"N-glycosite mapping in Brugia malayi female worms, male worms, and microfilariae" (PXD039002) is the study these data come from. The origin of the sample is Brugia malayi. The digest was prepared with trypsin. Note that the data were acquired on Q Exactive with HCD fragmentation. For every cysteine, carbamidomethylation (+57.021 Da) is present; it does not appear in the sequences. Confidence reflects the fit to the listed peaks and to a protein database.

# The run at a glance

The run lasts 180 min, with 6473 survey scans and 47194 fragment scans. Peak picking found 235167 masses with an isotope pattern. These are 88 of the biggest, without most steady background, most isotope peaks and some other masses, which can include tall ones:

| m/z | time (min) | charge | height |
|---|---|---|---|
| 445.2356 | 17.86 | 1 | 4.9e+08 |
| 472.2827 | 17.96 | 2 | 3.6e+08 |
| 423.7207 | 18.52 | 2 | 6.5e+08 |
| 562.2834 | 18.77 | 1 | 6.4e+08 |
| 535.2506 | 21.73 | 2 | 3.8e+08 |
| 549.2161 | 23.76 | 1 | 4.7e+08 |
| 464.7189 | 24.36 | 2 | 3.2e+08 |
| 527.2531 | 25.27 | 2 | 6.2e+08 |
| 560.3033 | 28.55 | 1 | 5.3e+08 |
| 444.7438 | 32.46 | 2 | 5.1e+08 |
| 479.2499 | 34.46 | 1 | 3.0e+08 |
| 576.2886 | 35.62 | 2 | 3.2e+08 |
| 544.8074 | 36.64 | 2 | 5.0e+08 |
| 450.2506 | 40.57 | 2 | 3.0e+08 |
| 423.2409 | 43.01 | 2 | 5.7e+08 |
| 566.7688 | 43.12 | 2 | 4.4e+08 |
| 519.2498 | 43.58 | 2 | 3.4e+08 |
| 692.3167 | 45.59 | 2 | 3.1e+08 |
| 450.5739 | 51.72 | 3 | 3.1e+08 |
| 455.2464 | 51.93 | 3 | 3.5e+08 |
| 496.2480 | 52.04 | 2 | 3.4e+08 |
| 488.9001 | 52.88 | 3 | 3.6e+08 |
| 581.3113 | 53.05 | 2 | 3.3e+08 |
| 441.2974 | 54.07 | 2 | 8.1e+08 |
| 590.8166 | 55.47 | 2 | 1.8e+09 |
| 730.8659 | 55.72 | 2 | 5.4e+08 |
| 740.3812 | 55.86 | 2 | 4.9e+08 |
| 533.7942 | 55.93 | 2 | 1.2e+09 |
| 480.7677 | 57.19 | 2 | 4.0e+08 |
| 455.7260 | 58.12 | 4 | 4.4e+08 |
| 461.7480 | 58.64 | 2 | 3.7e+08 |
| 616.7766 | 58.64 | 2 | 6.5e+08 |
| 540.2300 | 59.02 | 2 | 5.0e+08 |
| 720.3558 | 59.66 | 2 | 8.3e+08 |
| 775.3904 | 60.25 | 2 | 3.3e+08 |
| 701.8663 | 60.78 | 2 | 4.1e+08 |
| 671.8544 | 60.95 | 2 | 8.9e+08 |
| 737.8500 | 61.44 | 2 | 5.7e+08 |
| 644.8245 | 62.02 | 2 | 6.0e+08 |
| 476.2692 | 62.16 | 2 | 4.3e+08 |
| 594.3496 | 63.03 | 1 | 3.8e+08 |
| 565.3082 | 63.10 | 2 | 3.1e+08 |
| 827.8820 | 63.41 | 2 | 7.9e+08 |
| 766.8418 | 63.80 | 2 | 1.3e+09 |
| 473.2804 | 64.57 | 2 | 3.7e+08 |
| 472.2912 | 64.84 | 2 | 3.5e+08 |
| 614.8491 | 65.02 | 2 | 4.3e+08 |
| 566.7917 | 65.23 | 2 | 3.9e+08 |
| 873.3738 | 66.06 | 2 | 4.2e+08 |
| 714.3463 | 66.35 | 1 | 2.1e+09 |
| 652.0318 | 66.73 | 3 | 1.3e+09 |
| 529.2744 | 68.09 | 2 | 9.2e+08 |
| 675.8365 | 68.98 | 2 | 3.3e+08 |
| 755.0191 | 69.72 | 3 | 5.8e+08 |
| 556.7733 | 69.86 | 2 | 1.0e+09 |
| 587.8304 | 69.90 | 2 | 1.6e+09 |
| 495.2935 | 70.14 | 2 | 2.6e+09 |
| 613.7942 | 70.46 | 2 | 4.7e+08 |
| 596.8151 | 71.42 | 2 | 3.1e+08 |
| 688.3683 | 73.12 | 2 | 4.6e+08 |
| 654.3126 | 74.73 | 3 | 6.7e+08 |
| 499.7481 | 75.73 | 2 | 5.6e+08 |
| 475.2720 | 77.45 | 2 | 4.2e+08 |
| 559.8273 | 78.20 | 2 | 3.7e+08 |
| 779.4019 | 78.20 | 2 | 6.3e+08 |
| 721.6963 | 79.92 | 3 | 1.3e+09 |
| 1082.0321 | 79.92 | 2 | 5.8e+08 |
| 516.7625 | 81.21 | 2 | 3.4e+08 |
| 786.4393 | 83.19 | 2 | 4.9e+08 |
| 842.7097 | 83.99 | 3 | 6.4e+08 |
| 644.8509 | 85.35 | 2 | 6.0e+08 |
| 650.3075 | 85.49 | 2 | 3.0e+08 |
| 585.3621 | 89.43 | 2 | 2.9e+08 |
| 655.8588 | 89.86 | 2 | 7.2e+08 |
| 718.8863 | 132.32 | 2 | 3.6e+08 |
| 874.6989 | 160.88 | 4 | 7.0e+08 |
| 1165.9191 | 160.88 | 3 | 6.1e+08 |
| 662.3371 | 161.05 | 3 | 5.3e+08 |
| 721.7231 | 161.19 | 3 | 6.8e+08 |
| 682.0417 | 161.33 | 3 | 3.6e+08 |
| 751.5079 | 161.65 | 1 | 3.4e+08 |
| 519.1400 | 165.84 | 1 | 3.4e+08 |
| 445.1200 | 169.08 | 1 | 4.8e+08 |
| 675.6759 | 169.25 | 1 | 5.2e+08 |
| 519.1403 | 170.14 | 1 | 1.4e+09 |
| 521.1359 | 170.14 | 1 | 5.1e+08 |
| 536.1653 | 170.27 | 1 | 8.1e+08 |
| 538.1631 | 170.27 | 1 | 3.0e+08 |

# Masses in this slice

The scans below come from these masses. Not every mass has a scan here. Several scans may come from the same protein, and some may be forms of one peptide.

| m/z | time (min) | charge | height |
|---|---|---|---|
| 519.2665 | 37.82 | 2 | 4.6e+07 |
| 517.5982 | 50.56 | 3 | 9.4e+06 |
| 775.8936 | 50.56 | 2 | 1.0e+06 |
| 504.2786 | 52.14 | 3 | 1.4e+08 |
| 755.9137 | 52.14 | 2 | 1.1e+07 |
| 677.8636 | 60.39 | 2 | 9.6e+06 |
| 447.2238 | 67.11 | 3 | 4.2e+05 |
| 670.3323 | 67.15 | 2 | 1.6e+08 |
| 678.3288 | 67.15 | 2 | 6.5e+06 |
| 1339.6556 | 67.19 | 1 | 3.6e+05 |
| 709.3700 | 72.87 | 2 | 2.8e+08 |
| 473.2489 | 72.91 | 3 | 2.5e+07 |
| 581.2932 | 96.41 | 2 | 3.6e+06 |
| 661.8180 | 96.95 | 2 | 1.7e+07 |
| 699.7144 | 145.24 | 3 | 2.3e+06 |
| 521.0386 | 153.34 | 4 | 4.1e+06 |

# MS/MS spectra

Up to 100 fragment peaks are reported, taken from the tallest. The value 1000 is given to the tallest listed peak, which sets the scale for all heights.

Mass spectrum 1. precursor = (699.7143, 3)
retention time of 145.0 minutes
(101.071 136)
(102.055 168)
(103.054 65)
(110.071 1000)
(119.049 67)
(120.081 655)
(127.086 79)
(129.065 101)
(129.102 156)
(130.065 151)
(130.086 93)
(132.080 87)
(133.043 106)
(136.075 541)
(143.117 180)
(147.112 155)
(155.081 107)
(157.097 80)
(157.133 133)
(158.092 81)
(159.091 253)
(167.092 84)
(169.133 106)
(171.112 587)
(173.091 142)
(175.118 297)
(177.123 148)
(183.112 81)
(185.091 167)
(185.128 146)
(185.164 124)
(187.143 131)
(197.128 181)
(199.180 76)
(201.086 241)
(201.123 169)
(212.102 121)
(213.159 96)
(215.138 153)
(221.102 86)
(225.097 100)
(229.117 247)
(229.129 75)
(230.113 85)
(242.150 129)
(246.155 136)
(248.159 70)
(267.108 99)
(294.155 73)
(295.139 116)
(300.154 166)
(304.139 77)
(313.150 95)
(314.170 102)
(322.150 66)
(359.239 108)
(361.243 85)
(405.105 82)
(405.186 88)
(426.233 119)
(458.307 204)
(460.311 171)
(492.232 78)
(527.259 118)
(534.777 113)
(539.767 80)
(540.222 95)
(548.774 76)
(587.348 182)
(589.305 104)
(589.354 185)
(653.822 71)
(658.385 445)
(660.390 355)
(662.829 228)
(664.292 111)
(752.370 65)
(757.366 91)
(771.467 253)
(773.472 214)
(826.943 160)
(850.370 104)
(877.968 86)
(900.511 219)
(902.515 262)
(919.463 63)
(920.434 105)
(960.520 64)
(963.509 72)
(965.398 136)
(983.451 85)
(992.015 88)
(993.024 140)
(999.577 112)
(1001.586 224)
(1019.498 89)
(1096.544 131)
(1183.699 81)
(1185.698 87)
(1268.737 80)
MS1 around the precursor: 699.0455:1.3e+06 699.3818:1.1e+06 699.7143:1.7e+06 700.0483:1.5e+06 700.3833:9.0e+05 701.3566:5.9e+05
Fragment ions: imm(H) = 110.07 | b2 = 171.11 | y6 = 658.39 | y1 = 175.12 | y7 = 771.47 | b13²⁺ = 662.83 | y8 = 900.51 | y4 = 458.31 | y5 = 587.35 | a2 = 143.12 | imm(E) = 102.06 | int. TTP = 300.15 | y2 = 246.16 | b11 = 1096.54 | b3 = 242.15 | int. GAT-H2O = 212.10 | b5-H2O = 426.23 | y9 = 999.58 | y3 = 359.24 | b12-H2O²⁺ = 589.31 | int. EIA = 314.17 | int. PSHM(ox)A = 540.22 | int. GAT = 230.11 | b10 = 983.45 | y1-NH3 = 158.09 | y11 = 1183.70 | b11-H2O²⁺ = 539.77 | b10²⁺ = 492.23 | int. PSH-H2O = 304.14 | b11²⁺ = 548.77 | y2-NH3 = 229.13 | b13-H2O²⁺ = 653.82 | int. PSH = 322.15 | b10-CH4SO = 919.46
Best candidate: IGATTPSHM(ox)ALVEIAEVLAR picked at isotope +2 0.65; IGATTP(ox)SHMALVEIAEVLAR picked at isotope +2 0.25; IGATTPSH(ox)MALVEIAEVLAR picked at isotope +2 0.10

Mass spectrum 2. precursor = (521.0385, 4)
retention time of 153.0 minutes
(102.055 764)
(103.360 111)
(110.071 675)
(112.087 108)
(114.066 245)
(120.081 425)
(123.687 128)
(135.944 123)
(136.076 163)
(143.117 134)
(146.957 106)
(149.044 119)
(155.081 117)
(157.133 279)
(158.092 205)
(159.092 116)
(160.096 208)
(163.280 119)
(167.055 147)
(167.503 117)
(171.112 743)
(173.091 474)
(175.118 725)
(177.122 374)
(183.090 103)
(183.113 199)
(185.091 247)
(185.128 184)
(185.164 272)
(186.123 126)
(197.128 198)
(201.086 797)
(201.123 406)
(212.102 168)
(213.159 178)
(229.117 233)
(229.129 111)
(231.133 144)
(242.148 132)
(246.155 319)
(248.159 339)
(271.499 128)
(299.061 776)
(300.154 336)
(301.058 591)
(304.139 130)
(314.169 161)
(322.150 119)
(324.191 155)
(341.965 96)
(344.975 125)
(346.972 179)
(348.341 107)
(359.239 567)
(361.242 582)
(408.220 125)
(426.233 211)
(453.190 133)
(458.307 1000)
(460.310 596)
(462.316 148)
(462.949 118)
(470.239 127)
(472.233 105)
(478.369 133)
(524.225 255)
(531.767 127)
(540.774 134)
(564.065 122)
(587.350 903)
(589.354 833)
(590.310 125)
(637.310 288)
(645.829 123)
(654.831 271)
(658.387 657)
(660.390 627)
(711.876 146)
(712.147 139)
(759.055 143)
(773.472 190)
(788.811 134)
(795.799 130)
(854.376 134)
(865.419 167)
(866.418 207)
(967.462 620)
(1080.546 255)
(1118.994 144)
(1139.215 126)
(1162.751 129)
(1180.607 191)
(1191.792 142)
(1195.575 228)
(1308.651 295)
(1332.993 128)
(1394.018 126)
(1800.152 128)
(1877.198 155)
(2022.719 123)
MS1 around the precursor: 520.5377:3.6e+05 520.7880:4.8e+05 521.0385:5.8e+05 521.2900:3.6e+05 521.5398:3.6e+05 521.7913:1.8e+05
Fragment ions: y4 = 458.31 | y5 = 587.35 | imm(E) = 102.06 | b2 = 171.11 | y1 = 175.12 | imm(H) = 110.07 | y6 = 658.39 | b10 = 967.46 | y3 = 359.24 | int. TTP = 300.15 | y2 = 246.16 | b13 = 1308.65 | int. PSHMAL = 637.31 | b13²⁺ = 654.83 | b11 = 1080.55 | int. PSHMA = 524.23 | b5-H2O = 426.23 | y1-NH3 = 158.09 | int. EIA = 314.17 | a2 = 143.12 | b11²⁺ = 540.77 | int. PSHM = 453.19 | b3 = 242.15 | int. PSH-H2O = 304.14 | b11-H2O²⁺ = 531.77 | b12²⁺ = 590.31 | b13-H2O²⁺ = 645.83 | int. PSH = 322.15 | y2-NH3 = 229.13 | imm(R-NH3) = 112.09
Best candidate: IGATTPSHMALVEIAEVLAR picked at isotope +2 0.99

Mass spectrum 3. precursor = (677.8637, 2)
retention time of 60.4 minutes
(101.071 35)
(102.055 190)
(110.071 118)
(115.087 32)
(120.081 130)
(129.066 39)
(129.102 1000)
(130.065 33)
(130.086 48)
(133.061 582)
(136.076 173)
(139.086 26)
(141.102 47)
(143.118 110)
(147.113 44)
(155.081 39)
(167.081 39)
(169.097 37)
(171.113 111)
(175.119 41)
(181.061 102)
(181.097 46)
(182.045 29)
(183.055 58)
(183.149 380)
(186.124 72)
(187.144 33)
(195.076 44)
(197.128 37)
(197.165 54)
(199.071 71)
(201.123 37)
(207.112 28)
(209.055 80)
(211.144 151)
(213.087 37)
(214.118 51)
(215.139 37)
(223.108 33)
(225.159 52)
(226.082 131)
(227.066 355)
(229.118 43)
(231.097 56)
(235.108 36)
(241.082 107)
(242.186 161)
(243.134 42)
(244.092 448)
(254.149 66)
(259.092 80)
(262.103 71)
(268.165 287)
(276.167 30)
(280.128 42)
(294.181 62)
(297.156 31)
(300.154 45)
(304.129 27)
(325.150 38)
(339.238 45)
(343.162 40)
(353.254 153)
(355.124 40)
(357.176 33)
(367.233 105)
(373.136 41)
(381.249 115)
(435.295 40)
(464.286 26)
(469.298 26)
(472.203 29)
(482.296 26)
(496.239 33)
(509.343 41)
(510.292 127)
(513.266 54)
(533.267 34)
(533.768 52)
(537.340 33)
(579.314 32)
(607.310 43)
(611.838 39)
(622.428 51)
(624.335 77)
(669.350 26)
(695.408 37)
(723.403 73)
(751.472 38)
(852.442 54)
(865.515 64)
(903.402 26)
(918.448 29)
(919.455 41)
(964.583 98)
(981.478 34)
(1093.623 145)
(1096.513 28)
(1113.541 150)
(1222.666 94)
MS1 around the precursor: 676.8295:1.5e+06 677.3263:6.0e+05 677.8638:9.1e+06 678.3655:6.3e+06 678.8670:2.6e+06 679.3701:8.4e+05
Fragment ions: y1 = 133.06 | y2-H2O = 244.09 | int. PIG = 268.17 | imm(E) = 102.06 | b2 = 242.19 | y10 = 1113.54 | b10 = 1093.62 | int. PIGLE = 510.29 | int. PIGL = 381.25 | b7-H2O²⁺ = 367.23 | b9 = 964.58 | b11 = 1222.67 | int. PIGLEN = 624.34 | y2 = 262.10 | b8 = 865.52 | b2-NH3 = 225.16 | b6 = 622.43 | b3 = 339.24 | int. GLE = 300.15 | y3-H2O = 373.14 | b5 = 509.34 | int. ENV = 343.16 | b4-NH3 = 435.30 | b11²⁺ = 611.84 | b7 = 751.47 | int. ENV-H2O = 325.15 | int. LEN = 357.18 | y4-H2O = 472.20 | y10-NH3 = 1096.51 | precursor-NH3²⁺ = 669.35 | y8 = 903.40
Best candidate: LKPIGLENVEEN 0.99

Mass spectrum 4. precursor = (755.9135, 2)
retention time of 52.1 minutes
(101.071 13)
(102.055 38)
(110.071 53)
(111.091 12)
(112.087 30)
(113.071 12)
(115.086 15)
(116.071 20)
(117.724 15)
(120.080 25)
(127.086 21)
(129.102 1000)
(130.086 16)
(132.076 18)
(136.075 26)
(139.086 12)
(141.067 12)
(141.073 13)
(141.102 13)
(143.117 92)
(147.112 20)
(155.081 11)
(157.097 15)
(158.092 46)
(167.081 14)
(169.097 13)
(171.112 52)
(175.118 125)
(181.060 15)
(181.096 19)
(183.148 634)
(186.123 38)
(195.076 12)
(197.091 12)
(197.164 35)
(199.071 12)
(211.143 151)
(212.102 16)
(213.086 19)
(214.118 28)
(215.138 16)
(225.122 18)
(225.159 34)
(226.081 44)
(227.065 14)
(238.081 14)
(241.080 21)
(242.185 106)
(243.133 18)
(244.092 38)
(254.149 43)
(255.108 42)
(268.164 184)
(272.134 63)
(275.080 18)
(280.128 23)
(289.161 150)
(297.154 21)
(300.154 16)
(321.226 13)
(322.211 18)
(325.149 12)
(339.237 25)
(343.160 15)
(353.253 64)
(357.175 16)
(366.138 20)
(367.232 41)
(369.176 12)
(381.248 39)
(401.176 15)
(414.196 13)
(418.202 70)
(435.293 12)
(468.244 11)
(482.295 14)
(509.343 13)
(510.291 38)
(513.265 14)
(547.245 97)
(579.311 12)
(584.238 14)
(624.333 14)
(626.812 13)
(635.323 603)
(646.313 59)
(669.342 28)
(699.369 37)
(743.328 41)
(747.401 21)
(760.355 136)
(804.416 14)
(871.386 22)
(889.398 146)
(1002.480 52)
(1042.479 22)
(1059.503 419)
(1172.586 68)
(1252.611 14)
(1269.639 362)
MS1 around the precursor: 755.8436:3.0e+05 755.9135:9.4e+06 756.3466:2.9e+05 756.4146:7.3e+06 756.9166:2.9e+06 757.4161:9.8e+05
Against scan 3, this peptide measures about 156.10 Da heavier. Recurring here: scan 3's b2, b3 and b5. Moved by the same mass: that scan's y1 to 289.16 (y2 here), y2 to 418.20 (y3 here), y8 to 1059.50 (y9 here), y10 to 1269.64 (y11 here).
Fragment ions: int. PI-CO = 183.15 | y11²⁺ = 635.32 | y9 = 1059.50 | y11 = 1269.64 | int. PIG = 268.16 | int. PI = 211.14 | y2 = 289.16 | y7 = 889.40 | y6 = 760.36 | y1 = 175.12 | b2 = 242.19 | y4 = 547.25 | int. IG-CO = 143.12 | y3 = 418.20 | y10 = 1172.59 | y2-NH3 = 272.13 | y5 = 646.31 | int. IG = 171.11 | y8 = 1002.48 | y1-NH3 = 158.09 | int. EN-H2O = 226.08 | y6-NH3 = 743.33 | b7-H2O²⁺ = 367.23 | int. PIGL = 381.25 | int. PIGLE = 510.29 | imm(E) = 102.06 | int. NV-CO = 186.12 | int. EN = 244.09 | y12²⁺ = 699.37 | b2-NH3 = 225.16 | imm(R-NH3) = 112.09 | int. NV = 214.12 | b3 = 339.24 | y7-H2O = 871.39 | y9-NH3 = 1042.48 | precursor-NH3²⁺ = 747.40 | int. LE = 243.13 | b3-NH3 = 322.21 | int. LE-H2O = 225.12 | int. GLE = 300.15 | int. LE-CO = 215.14 | int. LEN = 357.18 | int. ENV = 343.16 | y3-NH3 = 401.18 | y11-NH3 = 1252.61 | int. PIGLEN = 624.33 | int. GLEN = 414.20 | b5 = 509.34 | y11-NH3²⁺ = 626.81 | b3-H2O = 321.23 | b4-NH3 = 435.29 | int. ENV-H2O = 325.15
Best candidate: LKPIGLENVEENR 0.99

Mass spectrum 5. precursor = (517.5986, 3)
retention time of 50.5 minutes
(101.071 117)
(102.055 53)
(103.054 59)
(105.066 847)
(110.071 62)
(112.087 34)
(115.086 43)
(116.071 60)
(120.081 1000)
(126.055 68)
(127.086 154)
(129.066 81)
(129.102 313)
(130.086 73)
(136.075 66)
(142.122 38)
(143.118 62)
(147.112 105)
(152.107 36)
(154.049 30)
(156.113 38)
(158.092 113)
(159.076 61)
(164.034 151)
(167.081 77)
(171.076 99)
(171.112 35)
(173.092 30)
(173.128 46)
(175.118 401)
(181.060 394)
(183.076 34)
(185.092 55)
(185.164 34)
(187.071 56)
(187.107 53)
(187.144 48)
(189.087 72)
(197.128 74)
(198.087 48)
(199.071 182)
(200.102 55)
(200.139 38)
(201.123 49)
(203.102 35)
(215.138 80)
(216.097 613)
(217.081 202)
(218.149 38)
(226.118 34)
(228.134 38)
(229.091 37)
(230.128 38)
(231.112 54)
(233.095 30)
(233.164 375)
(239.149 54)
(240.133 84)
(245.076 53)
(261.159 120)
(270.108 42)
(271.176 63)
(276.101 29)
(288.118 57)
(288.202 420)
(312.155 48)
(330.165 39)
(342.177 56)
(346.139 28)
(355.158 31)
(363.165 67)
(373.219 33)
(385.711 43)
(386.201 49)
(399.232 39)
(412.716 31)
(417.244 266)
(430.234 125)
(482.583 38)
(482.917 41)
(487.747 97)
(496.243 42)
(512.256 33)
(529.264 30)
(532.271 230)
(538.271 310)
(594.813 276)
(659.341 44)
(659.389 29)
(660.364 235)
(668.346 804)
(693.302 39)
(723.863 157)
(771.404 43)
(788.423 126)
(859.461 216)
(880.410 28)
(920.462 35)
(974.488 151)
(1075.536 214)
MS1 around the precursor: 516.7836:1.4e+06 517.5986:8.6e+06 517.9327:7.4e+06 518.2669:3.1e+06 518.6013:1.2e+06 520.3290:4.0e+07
Fragment ions: imm(F) = 120.08 | y11²⁺ = 668.35 | b2 = 216.10 | y2 = 288.20 | y1 = 175.12 | int. FL-CO = 233.16 | y9²⁺ = 538.27 | y10²⁺ = 594.81 | y3 = 417.24 | y5 = 660.36 | y4 = 532.27 | y7 = 859.46 | y9 = 1075.54 | int. TD = 217.08 | b2-NH3 = 199.07 | y12-NH3²⁺ = 723.86 | y8 = 974.49 | y6 = 788.42 | y7²⁺ = 430.23 | int. FL = 261.16 | imm(Q) = 101.07 | y1-NH3 = 158.09 | y8²⁺ = 487.75 | int. LT = 215.14 | int. LT-H2O = 197.13 | int. TD-CO = 189.09 | b3 = 363.17 | y2-NH3 = 271.18 | int. DA-CO = 159.08 | int. TDA = 288.12 | int. DA = 187.07 | int. AQ = 200.10 | int. DE = 245.08 | imm(E) = 102.06 | y6-NH3²⁺ = 386.20 | int. LTD-H2O = 312.16 | int. LT-CO = 187.14 | b2-H2O = 198.09 | y11-H2O²⁺ = 659.34 | y6-H2O²⁺ = 385.71 | y6-NH3 = 771.40 | int. TDA-H2O = 270.11 | int. LTD = 330.17 | y3-H2O = 399.23 | imm(R-NH3) = 112.09 | y9-H2O²⁺ = 529.26 | b3-NH3 = 346.14
Best candidate: SQFLTDAQKDELR 0.99

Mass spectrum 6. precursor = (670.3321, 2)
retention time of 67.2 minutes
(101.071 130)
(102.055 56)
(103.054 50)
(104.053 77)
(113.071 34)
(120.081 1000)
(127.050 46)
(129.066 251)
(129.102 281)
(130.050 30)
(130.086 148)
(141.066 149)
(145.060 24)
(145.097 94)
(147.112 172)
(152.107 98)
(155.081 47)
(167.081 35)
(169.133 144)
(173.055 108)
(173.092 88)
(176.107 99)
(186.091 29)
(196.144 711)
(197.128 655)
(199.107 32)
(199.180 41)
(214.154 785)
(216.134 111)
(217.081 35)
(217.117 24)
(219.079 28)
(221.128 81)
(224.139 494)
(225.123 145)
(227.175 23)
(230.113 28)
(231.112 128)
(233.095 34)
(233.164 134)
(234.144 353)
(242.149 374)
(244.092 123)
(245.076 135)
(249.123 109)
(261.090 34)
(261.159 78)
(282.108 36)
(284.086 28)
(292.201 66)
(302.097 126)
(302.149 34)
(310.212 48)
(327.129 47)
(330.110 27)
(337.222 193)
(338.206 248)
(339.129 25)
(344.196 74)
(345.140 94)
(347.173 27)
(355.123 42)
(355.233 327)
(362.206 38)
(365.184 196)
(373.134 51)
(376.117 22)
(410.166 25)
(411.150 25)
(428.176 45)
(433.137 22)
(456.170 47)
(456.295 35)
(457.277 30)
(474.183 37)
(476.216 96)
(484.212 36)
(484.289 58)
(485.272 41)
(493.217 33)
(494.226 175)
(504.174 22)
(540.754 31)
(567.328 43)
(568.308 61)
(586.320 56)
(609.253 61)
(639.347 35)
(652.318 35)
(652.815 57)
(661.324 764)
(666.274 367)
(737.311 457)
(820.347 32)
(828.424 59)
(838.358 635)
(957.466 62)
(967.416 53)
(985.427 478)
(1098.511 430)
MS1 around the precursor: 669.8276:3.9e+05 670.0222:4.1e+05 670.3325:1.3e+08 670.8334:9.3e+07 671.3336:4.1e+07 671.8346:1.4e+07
Fragment ions: imm(F) = 120.08 | a2 = 214.15 | precursor-H2O²⁺ = 661.32 | y8 = 838.36 | b2-H2O = 224.14 | y9 = 985.43 | y7 = 737.31 | y10 = 1098.51 | b2 = 242.15 | y6 = 666.27 | y2 = 234.14 | b3 = 355.23 | y1-H2O = 129.10 | int. AG = 129.07 | b3-NH3 = 338.21 | y3 = 365.18 | b3-H2O = 337.22 | y4 = 494.23 | y1 = 147.11 | y1-NH3 = 130.09 | b2-NH3 = 225.12 | int. DE = 245.08 | int. LF-CO = 233.16 | a1 = 101.07 | int. FT-H2O = 231.11 | int. GDE = 302.10 | int. AGD = 244.09 | y2-H2O = 216.13 | int. FT = 249.12 | int. GD = 173.06 | y4-H2O = 476.22 | int. TAGD = 345.14 | int. TA-CO = 145.10 | int. TA = 173.09 | int. FT-CO = 221.13 | int. LF = 261.16 | imm(M) = 104.05 | int. LFT-H2O = 344.20 | b9-H2O = 957.47 | y5 = 609.25 | b8-H2O = 828.42 | b4-H2O = 484.29 | b5-NH3 = 586.32 | imm(E) = 102.06 | y9-H2O = 967.42 | int. AGDE = 373.13 | int. TA-H2O = 155.08 | int. LL-CO = 199.18 | b4-NH3 = 485.27 | int. LFT = 362.21 | y9-H2O²⁺ = 484.21 | int. DE-CO = 217.08 | int. EM-CO = 233.10 | int. EM = 261.09 | y9²⁺ = 493.22 | y8-H2O = 820.35 | y10-H2O²⁺ = 540.75 | int. GDE-H2O = 284.09 | int. TAG = 230.11 | int. MS = 219.08 | y3-H2O = 347.17 | y2-NH3 = 217.12 | int. GD-CO = 145.06 | int. LL = 227.18 | int. DEM = 376.12 | int. GDEM = 433.14
Best candidate: QLLFTAGDEMSK 0.99

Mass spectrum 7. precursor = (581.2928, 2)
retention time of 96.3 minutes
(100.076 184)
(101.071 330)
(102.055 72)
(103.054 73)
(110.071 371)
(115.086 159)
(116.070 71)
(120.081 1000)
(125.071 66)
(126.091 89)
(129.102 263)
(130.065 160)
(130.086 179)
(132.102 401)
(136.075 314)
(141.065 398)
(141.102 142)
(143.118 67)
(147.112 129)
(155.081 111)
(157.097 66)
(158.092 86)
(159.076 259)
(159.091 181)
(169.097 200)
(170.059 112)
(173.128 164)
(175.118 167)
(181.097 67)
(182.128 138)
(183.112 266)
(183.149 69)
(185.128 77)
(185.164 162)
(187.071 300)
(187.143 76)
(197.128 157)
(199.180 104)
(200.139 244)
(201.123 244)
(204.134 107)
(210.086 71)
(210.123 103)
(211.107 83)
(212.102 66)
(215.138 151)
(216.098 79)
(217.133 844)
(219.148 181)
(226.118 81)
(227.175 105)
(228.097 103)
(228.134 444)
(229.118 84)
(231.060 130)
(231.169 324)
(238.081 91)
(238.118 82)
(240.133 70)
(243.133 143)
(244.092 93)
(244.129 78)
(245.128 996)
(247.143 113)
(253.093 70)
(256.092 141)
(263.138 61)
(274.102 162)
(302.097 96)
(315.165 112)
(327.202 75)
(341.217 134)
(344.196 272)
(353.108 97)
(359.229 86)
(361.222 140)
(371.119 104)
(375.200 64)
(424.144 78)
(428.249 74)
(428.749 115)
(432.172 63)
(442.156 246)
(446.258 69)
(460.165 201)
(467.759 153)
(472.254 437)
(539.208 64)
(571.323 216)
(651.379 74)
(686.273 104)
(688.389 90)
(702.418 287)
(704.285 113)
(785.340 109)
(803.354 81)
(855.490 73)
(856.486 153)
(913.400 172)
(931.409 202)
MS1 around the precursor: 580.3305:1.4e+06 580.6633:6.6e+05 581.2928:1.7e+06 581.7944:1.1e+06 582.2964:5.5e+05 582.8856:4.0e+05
Fragment ions: imm(F) = 120.08 | int. PFVQ = 472.25 | y1 = 132.10 | imm(Q) = 101.07 | y2 = 231.17 | b2 = 187.07 | y6 = 702.42 | int. PFV = 344.20 | a2 = 159.08 | b5-H2O = 442.16 | int. PFVQV = 571.32 | b9 = 931.41 | b5 = 460.17 | b9-H2O = 913.40 | a3 = 274.10 | y3-H2O = 341.22 | b7 = 704.29 | b8-H2O = 785.34 | b7-H2O = 686.27 | b3 = 302.10 | y3 = 359.23 | b8 = 803.35 | int. VQV = 327.20 | b6-H2O = 539.21 | int. FVQ = 375.20 | a5 = 432.17
Best candidate: ADDGTPFVQVL 0.99

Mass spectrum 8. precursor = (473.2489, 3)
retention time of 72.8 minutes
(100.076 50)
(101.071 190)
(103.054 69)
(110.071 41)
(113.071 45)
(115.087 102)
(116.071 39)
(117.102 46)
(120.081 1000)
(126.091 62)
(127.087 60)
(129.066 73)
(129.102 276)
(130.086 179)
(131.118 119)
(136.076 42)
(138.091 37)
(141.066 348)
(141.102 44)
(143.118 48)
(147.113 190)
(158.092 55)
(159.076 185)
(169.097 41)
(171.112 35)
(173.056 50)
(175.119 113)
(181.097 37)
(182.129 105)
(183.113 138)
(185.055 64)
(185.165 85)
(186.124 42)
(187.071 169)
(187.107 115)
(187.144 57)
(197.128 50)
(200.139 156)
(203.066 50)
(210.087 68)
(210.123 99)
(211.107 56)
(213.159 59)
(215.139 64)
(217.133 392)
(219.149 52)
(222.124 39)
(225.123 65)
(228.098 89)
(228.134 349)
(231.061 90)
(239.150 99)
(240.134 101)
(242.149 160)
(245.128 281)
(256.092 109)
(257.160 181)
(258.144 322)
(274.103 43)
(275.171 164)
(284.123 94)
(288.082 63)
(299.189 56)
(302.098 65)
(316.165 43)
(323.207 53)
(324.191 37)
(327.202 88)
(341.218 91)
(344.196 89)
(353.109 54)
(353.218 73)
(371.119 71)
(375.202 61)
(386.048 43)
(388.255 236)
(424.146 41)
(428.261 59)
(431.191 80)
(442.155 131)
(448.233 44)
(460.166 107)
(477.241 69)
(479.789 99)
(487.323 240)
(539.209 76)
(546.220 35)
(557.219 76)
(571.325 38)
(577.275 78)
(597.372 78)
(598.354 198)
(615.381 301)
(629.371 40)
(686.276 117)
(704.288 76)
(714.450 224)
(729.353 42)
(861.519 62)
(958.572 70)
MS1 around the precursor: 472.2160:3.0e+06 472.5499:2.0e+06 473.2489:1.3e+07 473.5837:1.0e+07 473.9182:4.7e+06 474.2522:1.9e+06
Against scan 7, this peptide measures about 256.15 Da heavier. Recurring here: scan 7's b2, b3, b5 and b7. Shifted by that mass: that scan's y1 to 388.26 (y3 here), y2 to 487.32 (y4 here), y3 to 615.38 (y5 here), y6 to 958.57 (y8 here).
Fragment ions: imm(F) = 120.08 | y2-NH3 = 258.14 | y5 = 615.38 | y1-H2O = 129.10 | y4 = 487.32 | y3 = 388.26 | y6 = 714.45 | y5-NH3 = 598.35 | imm(Q) = 101.07 | y1 = 147.11 | a2 = 159.08 | y2-H2O = 257.16 | y1-NH3 = 130.09 | b2 = 187.07 | y2 = 275.17 | b5-H2O = 442.16 | b7-H2O = 686.28 | b5 = 460.17 | y8²⁺ = 479.79 | int. QVL = 341.22 | int. PFV = 344.20 | int. VQV = 327.20 | b7 = 704.29 | b6-H2O = 539.21 | b6 = 557.22 | y8 = 958.57 | b3 = 302.10 | int. DDG = 288.08 | y7 = 861.52 | int. FVQ = 375.20 | a3 = 274.10 | int. PFVQV = 571.33 | y2²⁺ = 138.09
Best candidate: ADDGTPFVQVLQK 0.99

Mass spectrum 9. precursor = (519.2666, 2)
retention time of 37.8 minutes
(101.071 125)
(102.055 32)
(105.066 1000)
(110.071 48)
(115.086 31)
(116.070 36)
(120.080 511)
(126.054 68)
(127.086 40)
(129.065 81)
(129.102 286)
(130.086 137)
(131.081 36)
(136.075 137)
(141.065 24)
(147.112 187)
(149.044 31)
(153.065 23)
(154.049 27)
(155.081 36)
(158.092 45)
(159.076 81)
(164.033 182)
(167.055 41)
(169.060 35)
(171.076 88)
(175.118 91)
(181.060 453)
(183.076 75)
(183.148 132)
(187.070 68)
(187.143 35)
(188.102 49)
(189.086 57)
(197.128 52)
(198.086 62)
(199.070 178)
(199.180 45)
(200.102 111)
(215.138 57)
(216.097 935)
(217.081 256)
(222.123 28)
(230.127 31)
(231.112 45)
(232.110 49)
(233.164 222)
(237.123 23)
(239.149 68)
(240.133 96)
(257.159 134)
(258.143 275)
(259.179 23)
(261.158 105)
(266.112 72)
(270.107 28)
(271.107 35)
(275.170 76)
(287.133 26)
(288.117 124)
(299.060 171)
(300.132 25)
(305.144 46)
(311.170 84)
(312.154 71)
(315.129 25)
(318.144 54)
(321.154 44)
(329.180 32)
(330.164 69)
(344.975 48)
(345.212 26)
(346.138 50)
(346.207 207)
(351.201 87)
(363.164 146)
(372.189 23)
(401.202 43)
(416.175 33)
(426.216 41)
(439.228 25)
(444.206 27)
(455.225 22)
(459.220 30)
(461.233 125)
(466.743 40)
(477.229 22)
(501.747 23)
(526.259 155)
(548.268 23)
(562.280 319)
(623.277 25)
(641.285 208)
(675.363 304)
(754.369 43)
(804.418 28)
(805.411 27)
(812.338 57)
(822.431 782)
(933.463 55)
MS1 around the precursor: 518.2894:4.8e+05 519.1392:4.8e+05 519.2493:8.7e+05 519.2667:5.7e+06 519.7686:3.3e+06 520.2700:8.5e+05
Compared with scan 5, this peptide measures about 513.26 Da lighter. Shared peaks include that scan's b2 and b3. Shifted by that mass: scan 5's y5 to 147.11 (y1 here), y6 to 275.17 (y2 here), y7 to 346.21 (y3 here), y8 to 461.23 (y4 here), y9 to 562.28 (y5 here).
Fragment ions: b2 = 216.10 | y7 = 822.43 | imm(F) = 120.08 | y5 = 562.28 | y6 = 675.36 | y1-H2O = 129.10 | y2-NH3 = 258.14 | int. TD = 217.08 | int. FL-CO = 233.16 | y3 = 346.21 | y1 = 147.11 | b2-NH3 = 199.07 | b3 = 363.16 | y1-NH3 = 130.09 | y2-H2O = 257.16 | imm(Q) = 101.07 | y4 = 461.23 | int. TDA = 288.12 | int. AQ = 200.10 | int. FL = 261.16 | int. DA-CO = 159.08 | y2 = 275.17 | int. LTD-H2O = 312.15 | int. LTD = 330.16 | int. DA = 187.07 | b2-H2O = 198.09 | int. TD-CO = 189.09 | int. LT = 215.14 | y8-NH3 = 933.46 | int. LT-H2O = 197.13 | b3-NH3 = 346.14 | a2 = 188.10 | int. LTDA = 401.20 | y8-H2O²⁺ = 466.74 | int. LT-CO = 187.14 | int. TDAQ = 416.18 | y3-NH3 = 329.18 | b4-NH3 = 459.22 | int. TDA-H2O = 270.11 | y7-H2O = 804.42 | y7-NH3 = 805.41 | y4-NH3 = 444.21 | int. DAQ = 315.13 | int. FLTD = 477.23
Best candidate: SQFLTDAQK 0.99

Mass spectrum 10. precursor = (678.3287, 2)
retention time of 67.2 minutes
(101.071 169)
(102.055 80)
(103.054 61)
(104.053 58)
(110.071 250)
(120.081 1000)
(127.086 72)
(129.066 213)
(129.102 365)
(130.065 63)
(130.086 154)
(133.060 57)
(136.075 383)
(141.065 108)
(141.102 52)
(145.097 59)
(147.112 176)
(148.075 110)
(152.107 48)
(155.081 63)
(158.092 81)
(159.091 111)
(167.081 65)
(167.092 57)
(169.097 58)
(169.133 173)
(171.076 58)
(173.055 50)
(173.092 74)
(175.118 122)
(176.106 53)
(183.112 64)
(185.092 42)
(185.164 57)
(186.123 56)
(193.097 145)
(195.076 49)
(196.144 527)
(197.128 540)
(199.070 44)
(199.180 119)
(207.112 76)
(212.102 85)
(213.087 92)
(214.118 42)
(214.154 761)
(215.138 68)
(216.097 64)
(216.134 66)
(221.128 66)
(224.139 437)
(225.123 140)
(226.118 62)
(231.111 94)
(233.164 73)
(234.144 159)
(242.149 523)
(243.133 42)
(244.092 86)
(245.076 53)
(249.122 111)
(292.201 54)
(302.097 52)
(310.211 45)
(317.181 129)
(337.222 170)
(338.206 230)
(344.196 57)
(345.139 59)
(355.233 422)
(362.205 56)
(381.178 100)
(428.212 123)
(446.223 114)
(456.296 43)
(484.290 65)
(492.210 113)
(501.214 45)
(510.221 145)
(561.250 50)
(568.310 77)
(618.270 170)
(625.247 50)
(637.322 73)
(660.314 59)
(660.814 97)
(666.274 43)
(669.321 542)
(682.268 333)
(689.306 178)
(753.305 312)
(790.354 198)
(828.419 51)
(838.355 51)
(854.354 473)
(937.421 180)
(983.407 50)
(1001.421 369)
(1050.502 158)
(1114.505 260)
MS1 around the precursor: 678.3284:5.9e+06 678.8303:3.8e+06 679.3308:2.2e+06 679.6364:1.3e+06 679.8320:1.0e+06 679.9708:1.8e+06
Relative to scan 6, the neutral mass is about 15.99 Da heavier. Shared peaks include that scan's b2, b3, y1 and y2. Moved by the same mass: that scan's y3 to 381.18, y4 to 510.22, y5 to 625.25, y6 to 682.27, y7 to 753.31.
Fragment ions: imm(F) = 120.08 | a2 = 214.15 | precursor-H2O²⁺ = 669.32 | b2 = 242.15 | y8 = 854.35 | b2-H2O = 224.14 | b3 = 355.23 | y9 = 1001.42 | y1-H2O = 129.10 | y6 = 682.27 | y7 = 753.31 | y10 = 1114.51 | b3-NH3 = 338.21 | int. AG = 129.07 | y8-CH4SO = 790.35 | y9-CH4SO = 937.42 | y7-CH4SO = 689.31 | y1 = 147.11 | b3-H2O = 337.22 | y6-CH4SO = 618.27 | a1 = 101.07 | y2 = 234.14 | y10-CH4SO = 1050.50 | y1-NH3 = 130.09 | y4 = 510.22 | b2-NH3 = 225.12 | y3-CH4SO = 317.18 | y4-CH4SO = 446.22 | y4-H2O = 492.21 | int. FT = 249.12 | y3 = 381.18 | int. FT-H2O = 231.11 | int. AGD = 244.09 | imm(E) = 102.06 | int. TA = 173.09 | int. FT-CO = 221.13 | y2-H2O = 216.13 | b4-H2O = 484.29 | int. TA-H2O = 155.08 | int. TAGD = 345.14 | int. TA-CO = 145.10 | imm(M) = 104.05 | int. LFT-H2O = 344.20 | int. LFT = 362.21 | int. DE = 245.08 | int. GDE = 302.10 | b8-H2O = 828.42 | y9-H2O = 983.41 | y5-CH4SO = 561.25 | y5 = 625.25 | int. GD = 173.06 | y9²⁺ = 501.21
Best candidate: QLLFTAGDEM(ox)SK 0.99

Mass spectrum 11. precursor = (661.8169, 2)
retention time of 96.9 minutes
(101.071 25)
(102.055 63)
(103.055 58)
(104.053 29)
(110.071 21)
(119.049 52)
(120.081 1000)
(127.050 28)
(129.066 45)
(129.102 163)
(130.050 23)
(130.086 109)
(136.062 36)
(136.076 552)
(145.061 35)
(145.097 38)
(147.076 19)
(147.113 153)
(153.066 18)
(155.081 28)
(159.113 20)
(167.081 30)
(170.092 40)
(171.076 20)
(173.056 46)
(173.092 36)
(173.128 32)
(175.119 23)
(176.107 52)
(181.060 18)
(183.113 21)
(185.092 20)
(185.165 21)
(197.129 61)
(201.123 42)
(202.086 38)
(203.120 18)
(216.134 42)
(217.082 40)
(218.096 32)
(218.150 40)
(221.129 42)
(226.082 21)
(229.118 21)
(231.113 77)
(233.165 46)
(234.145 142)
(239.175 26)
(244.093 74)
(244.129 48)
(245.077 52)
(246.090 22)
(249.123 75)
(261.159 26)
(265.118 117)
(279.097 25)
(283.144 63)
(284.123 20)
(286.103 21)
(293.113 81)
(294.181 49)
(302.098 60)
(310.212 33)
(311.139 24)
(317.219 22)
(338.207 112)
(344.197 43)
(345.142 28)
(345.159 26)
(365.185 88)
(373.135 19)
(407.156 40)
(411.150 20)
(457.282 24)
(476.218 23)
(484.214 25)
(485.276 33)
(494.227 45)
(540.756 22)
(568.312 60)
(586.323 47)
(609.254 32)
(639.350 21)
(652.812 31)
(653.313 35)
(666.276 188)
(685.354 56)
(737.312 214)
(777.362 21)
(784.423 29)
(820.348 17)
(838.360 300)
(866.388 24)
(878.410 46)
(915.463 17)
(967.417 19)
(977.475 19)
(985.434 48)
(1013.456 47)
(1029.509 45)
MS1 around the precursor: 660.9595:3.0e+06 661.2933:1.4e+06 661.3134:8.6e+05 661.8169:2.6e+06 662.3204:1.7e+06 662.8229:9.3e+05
Against scan 6, the neutral mass is about 17.03 Da lighter. The peaks in common include that scan's y2, y3, y4, y5, y6, y7, y8 and y9. Shifted by that mass: scan 6's b3 to 338.21.
Fragment ions: imm(F) = 120.08 | y8 = 838.36 | y7 = 737.31 | y6 = 666.28 | y1-H2O = 129.10 | y1 = 147.11 | y2 = 234.15 | b3 = 338.21 | y1-NH3 = 130.09 | y3 = 365.19 | int. FT-H2O = 231.11 | int. FT = 249.12 | int. AGD = 244.09 | imm(E) = 102.06 | a2 = 197.13 | int. GDE = 302.10 | b5-H2O = 568.31 | int. DE = 245.08 | y9 = 985.43 | b5 = 586.32 | int. GD = 173.06 | int. LF-CO = 233.17 | int. AG = 129.07 | y4 = 494.23 | y2-H2O = 216.13 | int. FT-CO = 221.13 | int. DE-CO = 217.08 | int. TA-CO = 145.10 | int. TA = 173.09 | precursor-H2O²⁺ M+1 = 653.31 | int. GD-CO = 145.06 | a3 = 310.21 | b4 = 485.28 | y5 = 609.25 | precursor-H2O²⁺ = 652.81 | imm(M) = 104.05 | int. TAGD = 345.14 | int. TA-H2O = 155.08 | int. LF = 261.16 | y9-H2O²⁺ = 484.21 | imm(Q) = 101.07 | a4 = 457.28 | y4-H2O = 476.22 | y10-H2O²⁺ = 540.76 | b6-H2O = 639.35 | int. AGDE = 373.14 | y9-H2O = 967.42 | y8-H2O = 820.35
Best candidate: (pyro)-QLLFTAGDEMSK 0.99
Apparently also in the isolation window: YENMVYDIFK, 2+, precursor 661.31. Ions: b2 = 293.11 | y2 = 294.18 | b3 = 407.16 | y5 = 685.35 | y6 = 784.42 | y7 = 915.46 | y8 = 1029.51

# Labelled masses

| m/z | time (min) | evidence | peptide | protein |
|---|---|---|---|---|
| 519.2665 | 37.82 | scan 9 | SQFLTDAQK | bma-aldo-1 |
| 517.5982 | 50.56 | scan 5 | SQFLTDAQKDELR | bma-aldo-1 |
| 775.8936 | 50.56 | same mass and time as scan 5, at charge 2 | SQFLTDAQKDELR | bma-aldo-1 |
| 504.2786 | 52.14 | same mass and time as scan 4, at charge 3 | LKPIGLENVEENR | bma-aldo-1 |
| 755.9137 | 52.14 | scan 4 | LKPIGLENVEENR | bma-aldo-1 |
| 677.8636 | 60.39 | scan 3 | LKPIGLENVEEN | bma-aldo-1 |
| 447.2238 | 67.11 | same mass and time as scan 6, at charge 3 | QLLFTAGDEMSK | bma-aldo-1 |
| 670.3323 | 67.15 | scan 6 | QLLFTAGDEMSK | bma-aldo-1 |
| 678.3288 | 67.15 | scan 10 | QLLFTAGDEM(ox)SK | bma-aldo-1 |
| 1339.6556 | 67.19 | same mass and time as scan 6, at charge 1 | QLLFTAGDEMSK | bma-aldo-1 |
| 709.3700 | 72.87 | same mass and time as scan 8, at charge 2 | ADDGTPFVQVLQK | bma-aldo-1 |
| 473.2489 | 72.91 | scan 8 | ADDGTPFVQVLQK | bma-aldo-1 |
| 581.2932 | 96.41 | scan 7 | ADDGTPFVQVL | bma-aldo-1 |
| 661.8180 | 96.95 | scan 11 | (pyro)-QLLFTAGDEMSK | bma-aldo-1 |
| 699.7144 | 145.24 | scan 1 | IGATTPSHM(ox)ALVEIAEVLAR picked at isotope +2 (site uncertain) | bma-aldo-1 |
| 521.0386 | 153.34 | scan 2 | IGATTPSHMALVEIAEVLAR picked at isotope +2 | bma-aldo-1 |

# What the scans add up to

- Scans 1, 2, 3, 4, 5, 6, 7, 8, 9, 10 and 11: 8 peptides of Fructose-bisphosphate aldolase (bma-aldo-1, A0A0H5S7G0). These scans cover residues 5-17, 44-56, 61-72, 88-100 and 154-173 of its 363 residues.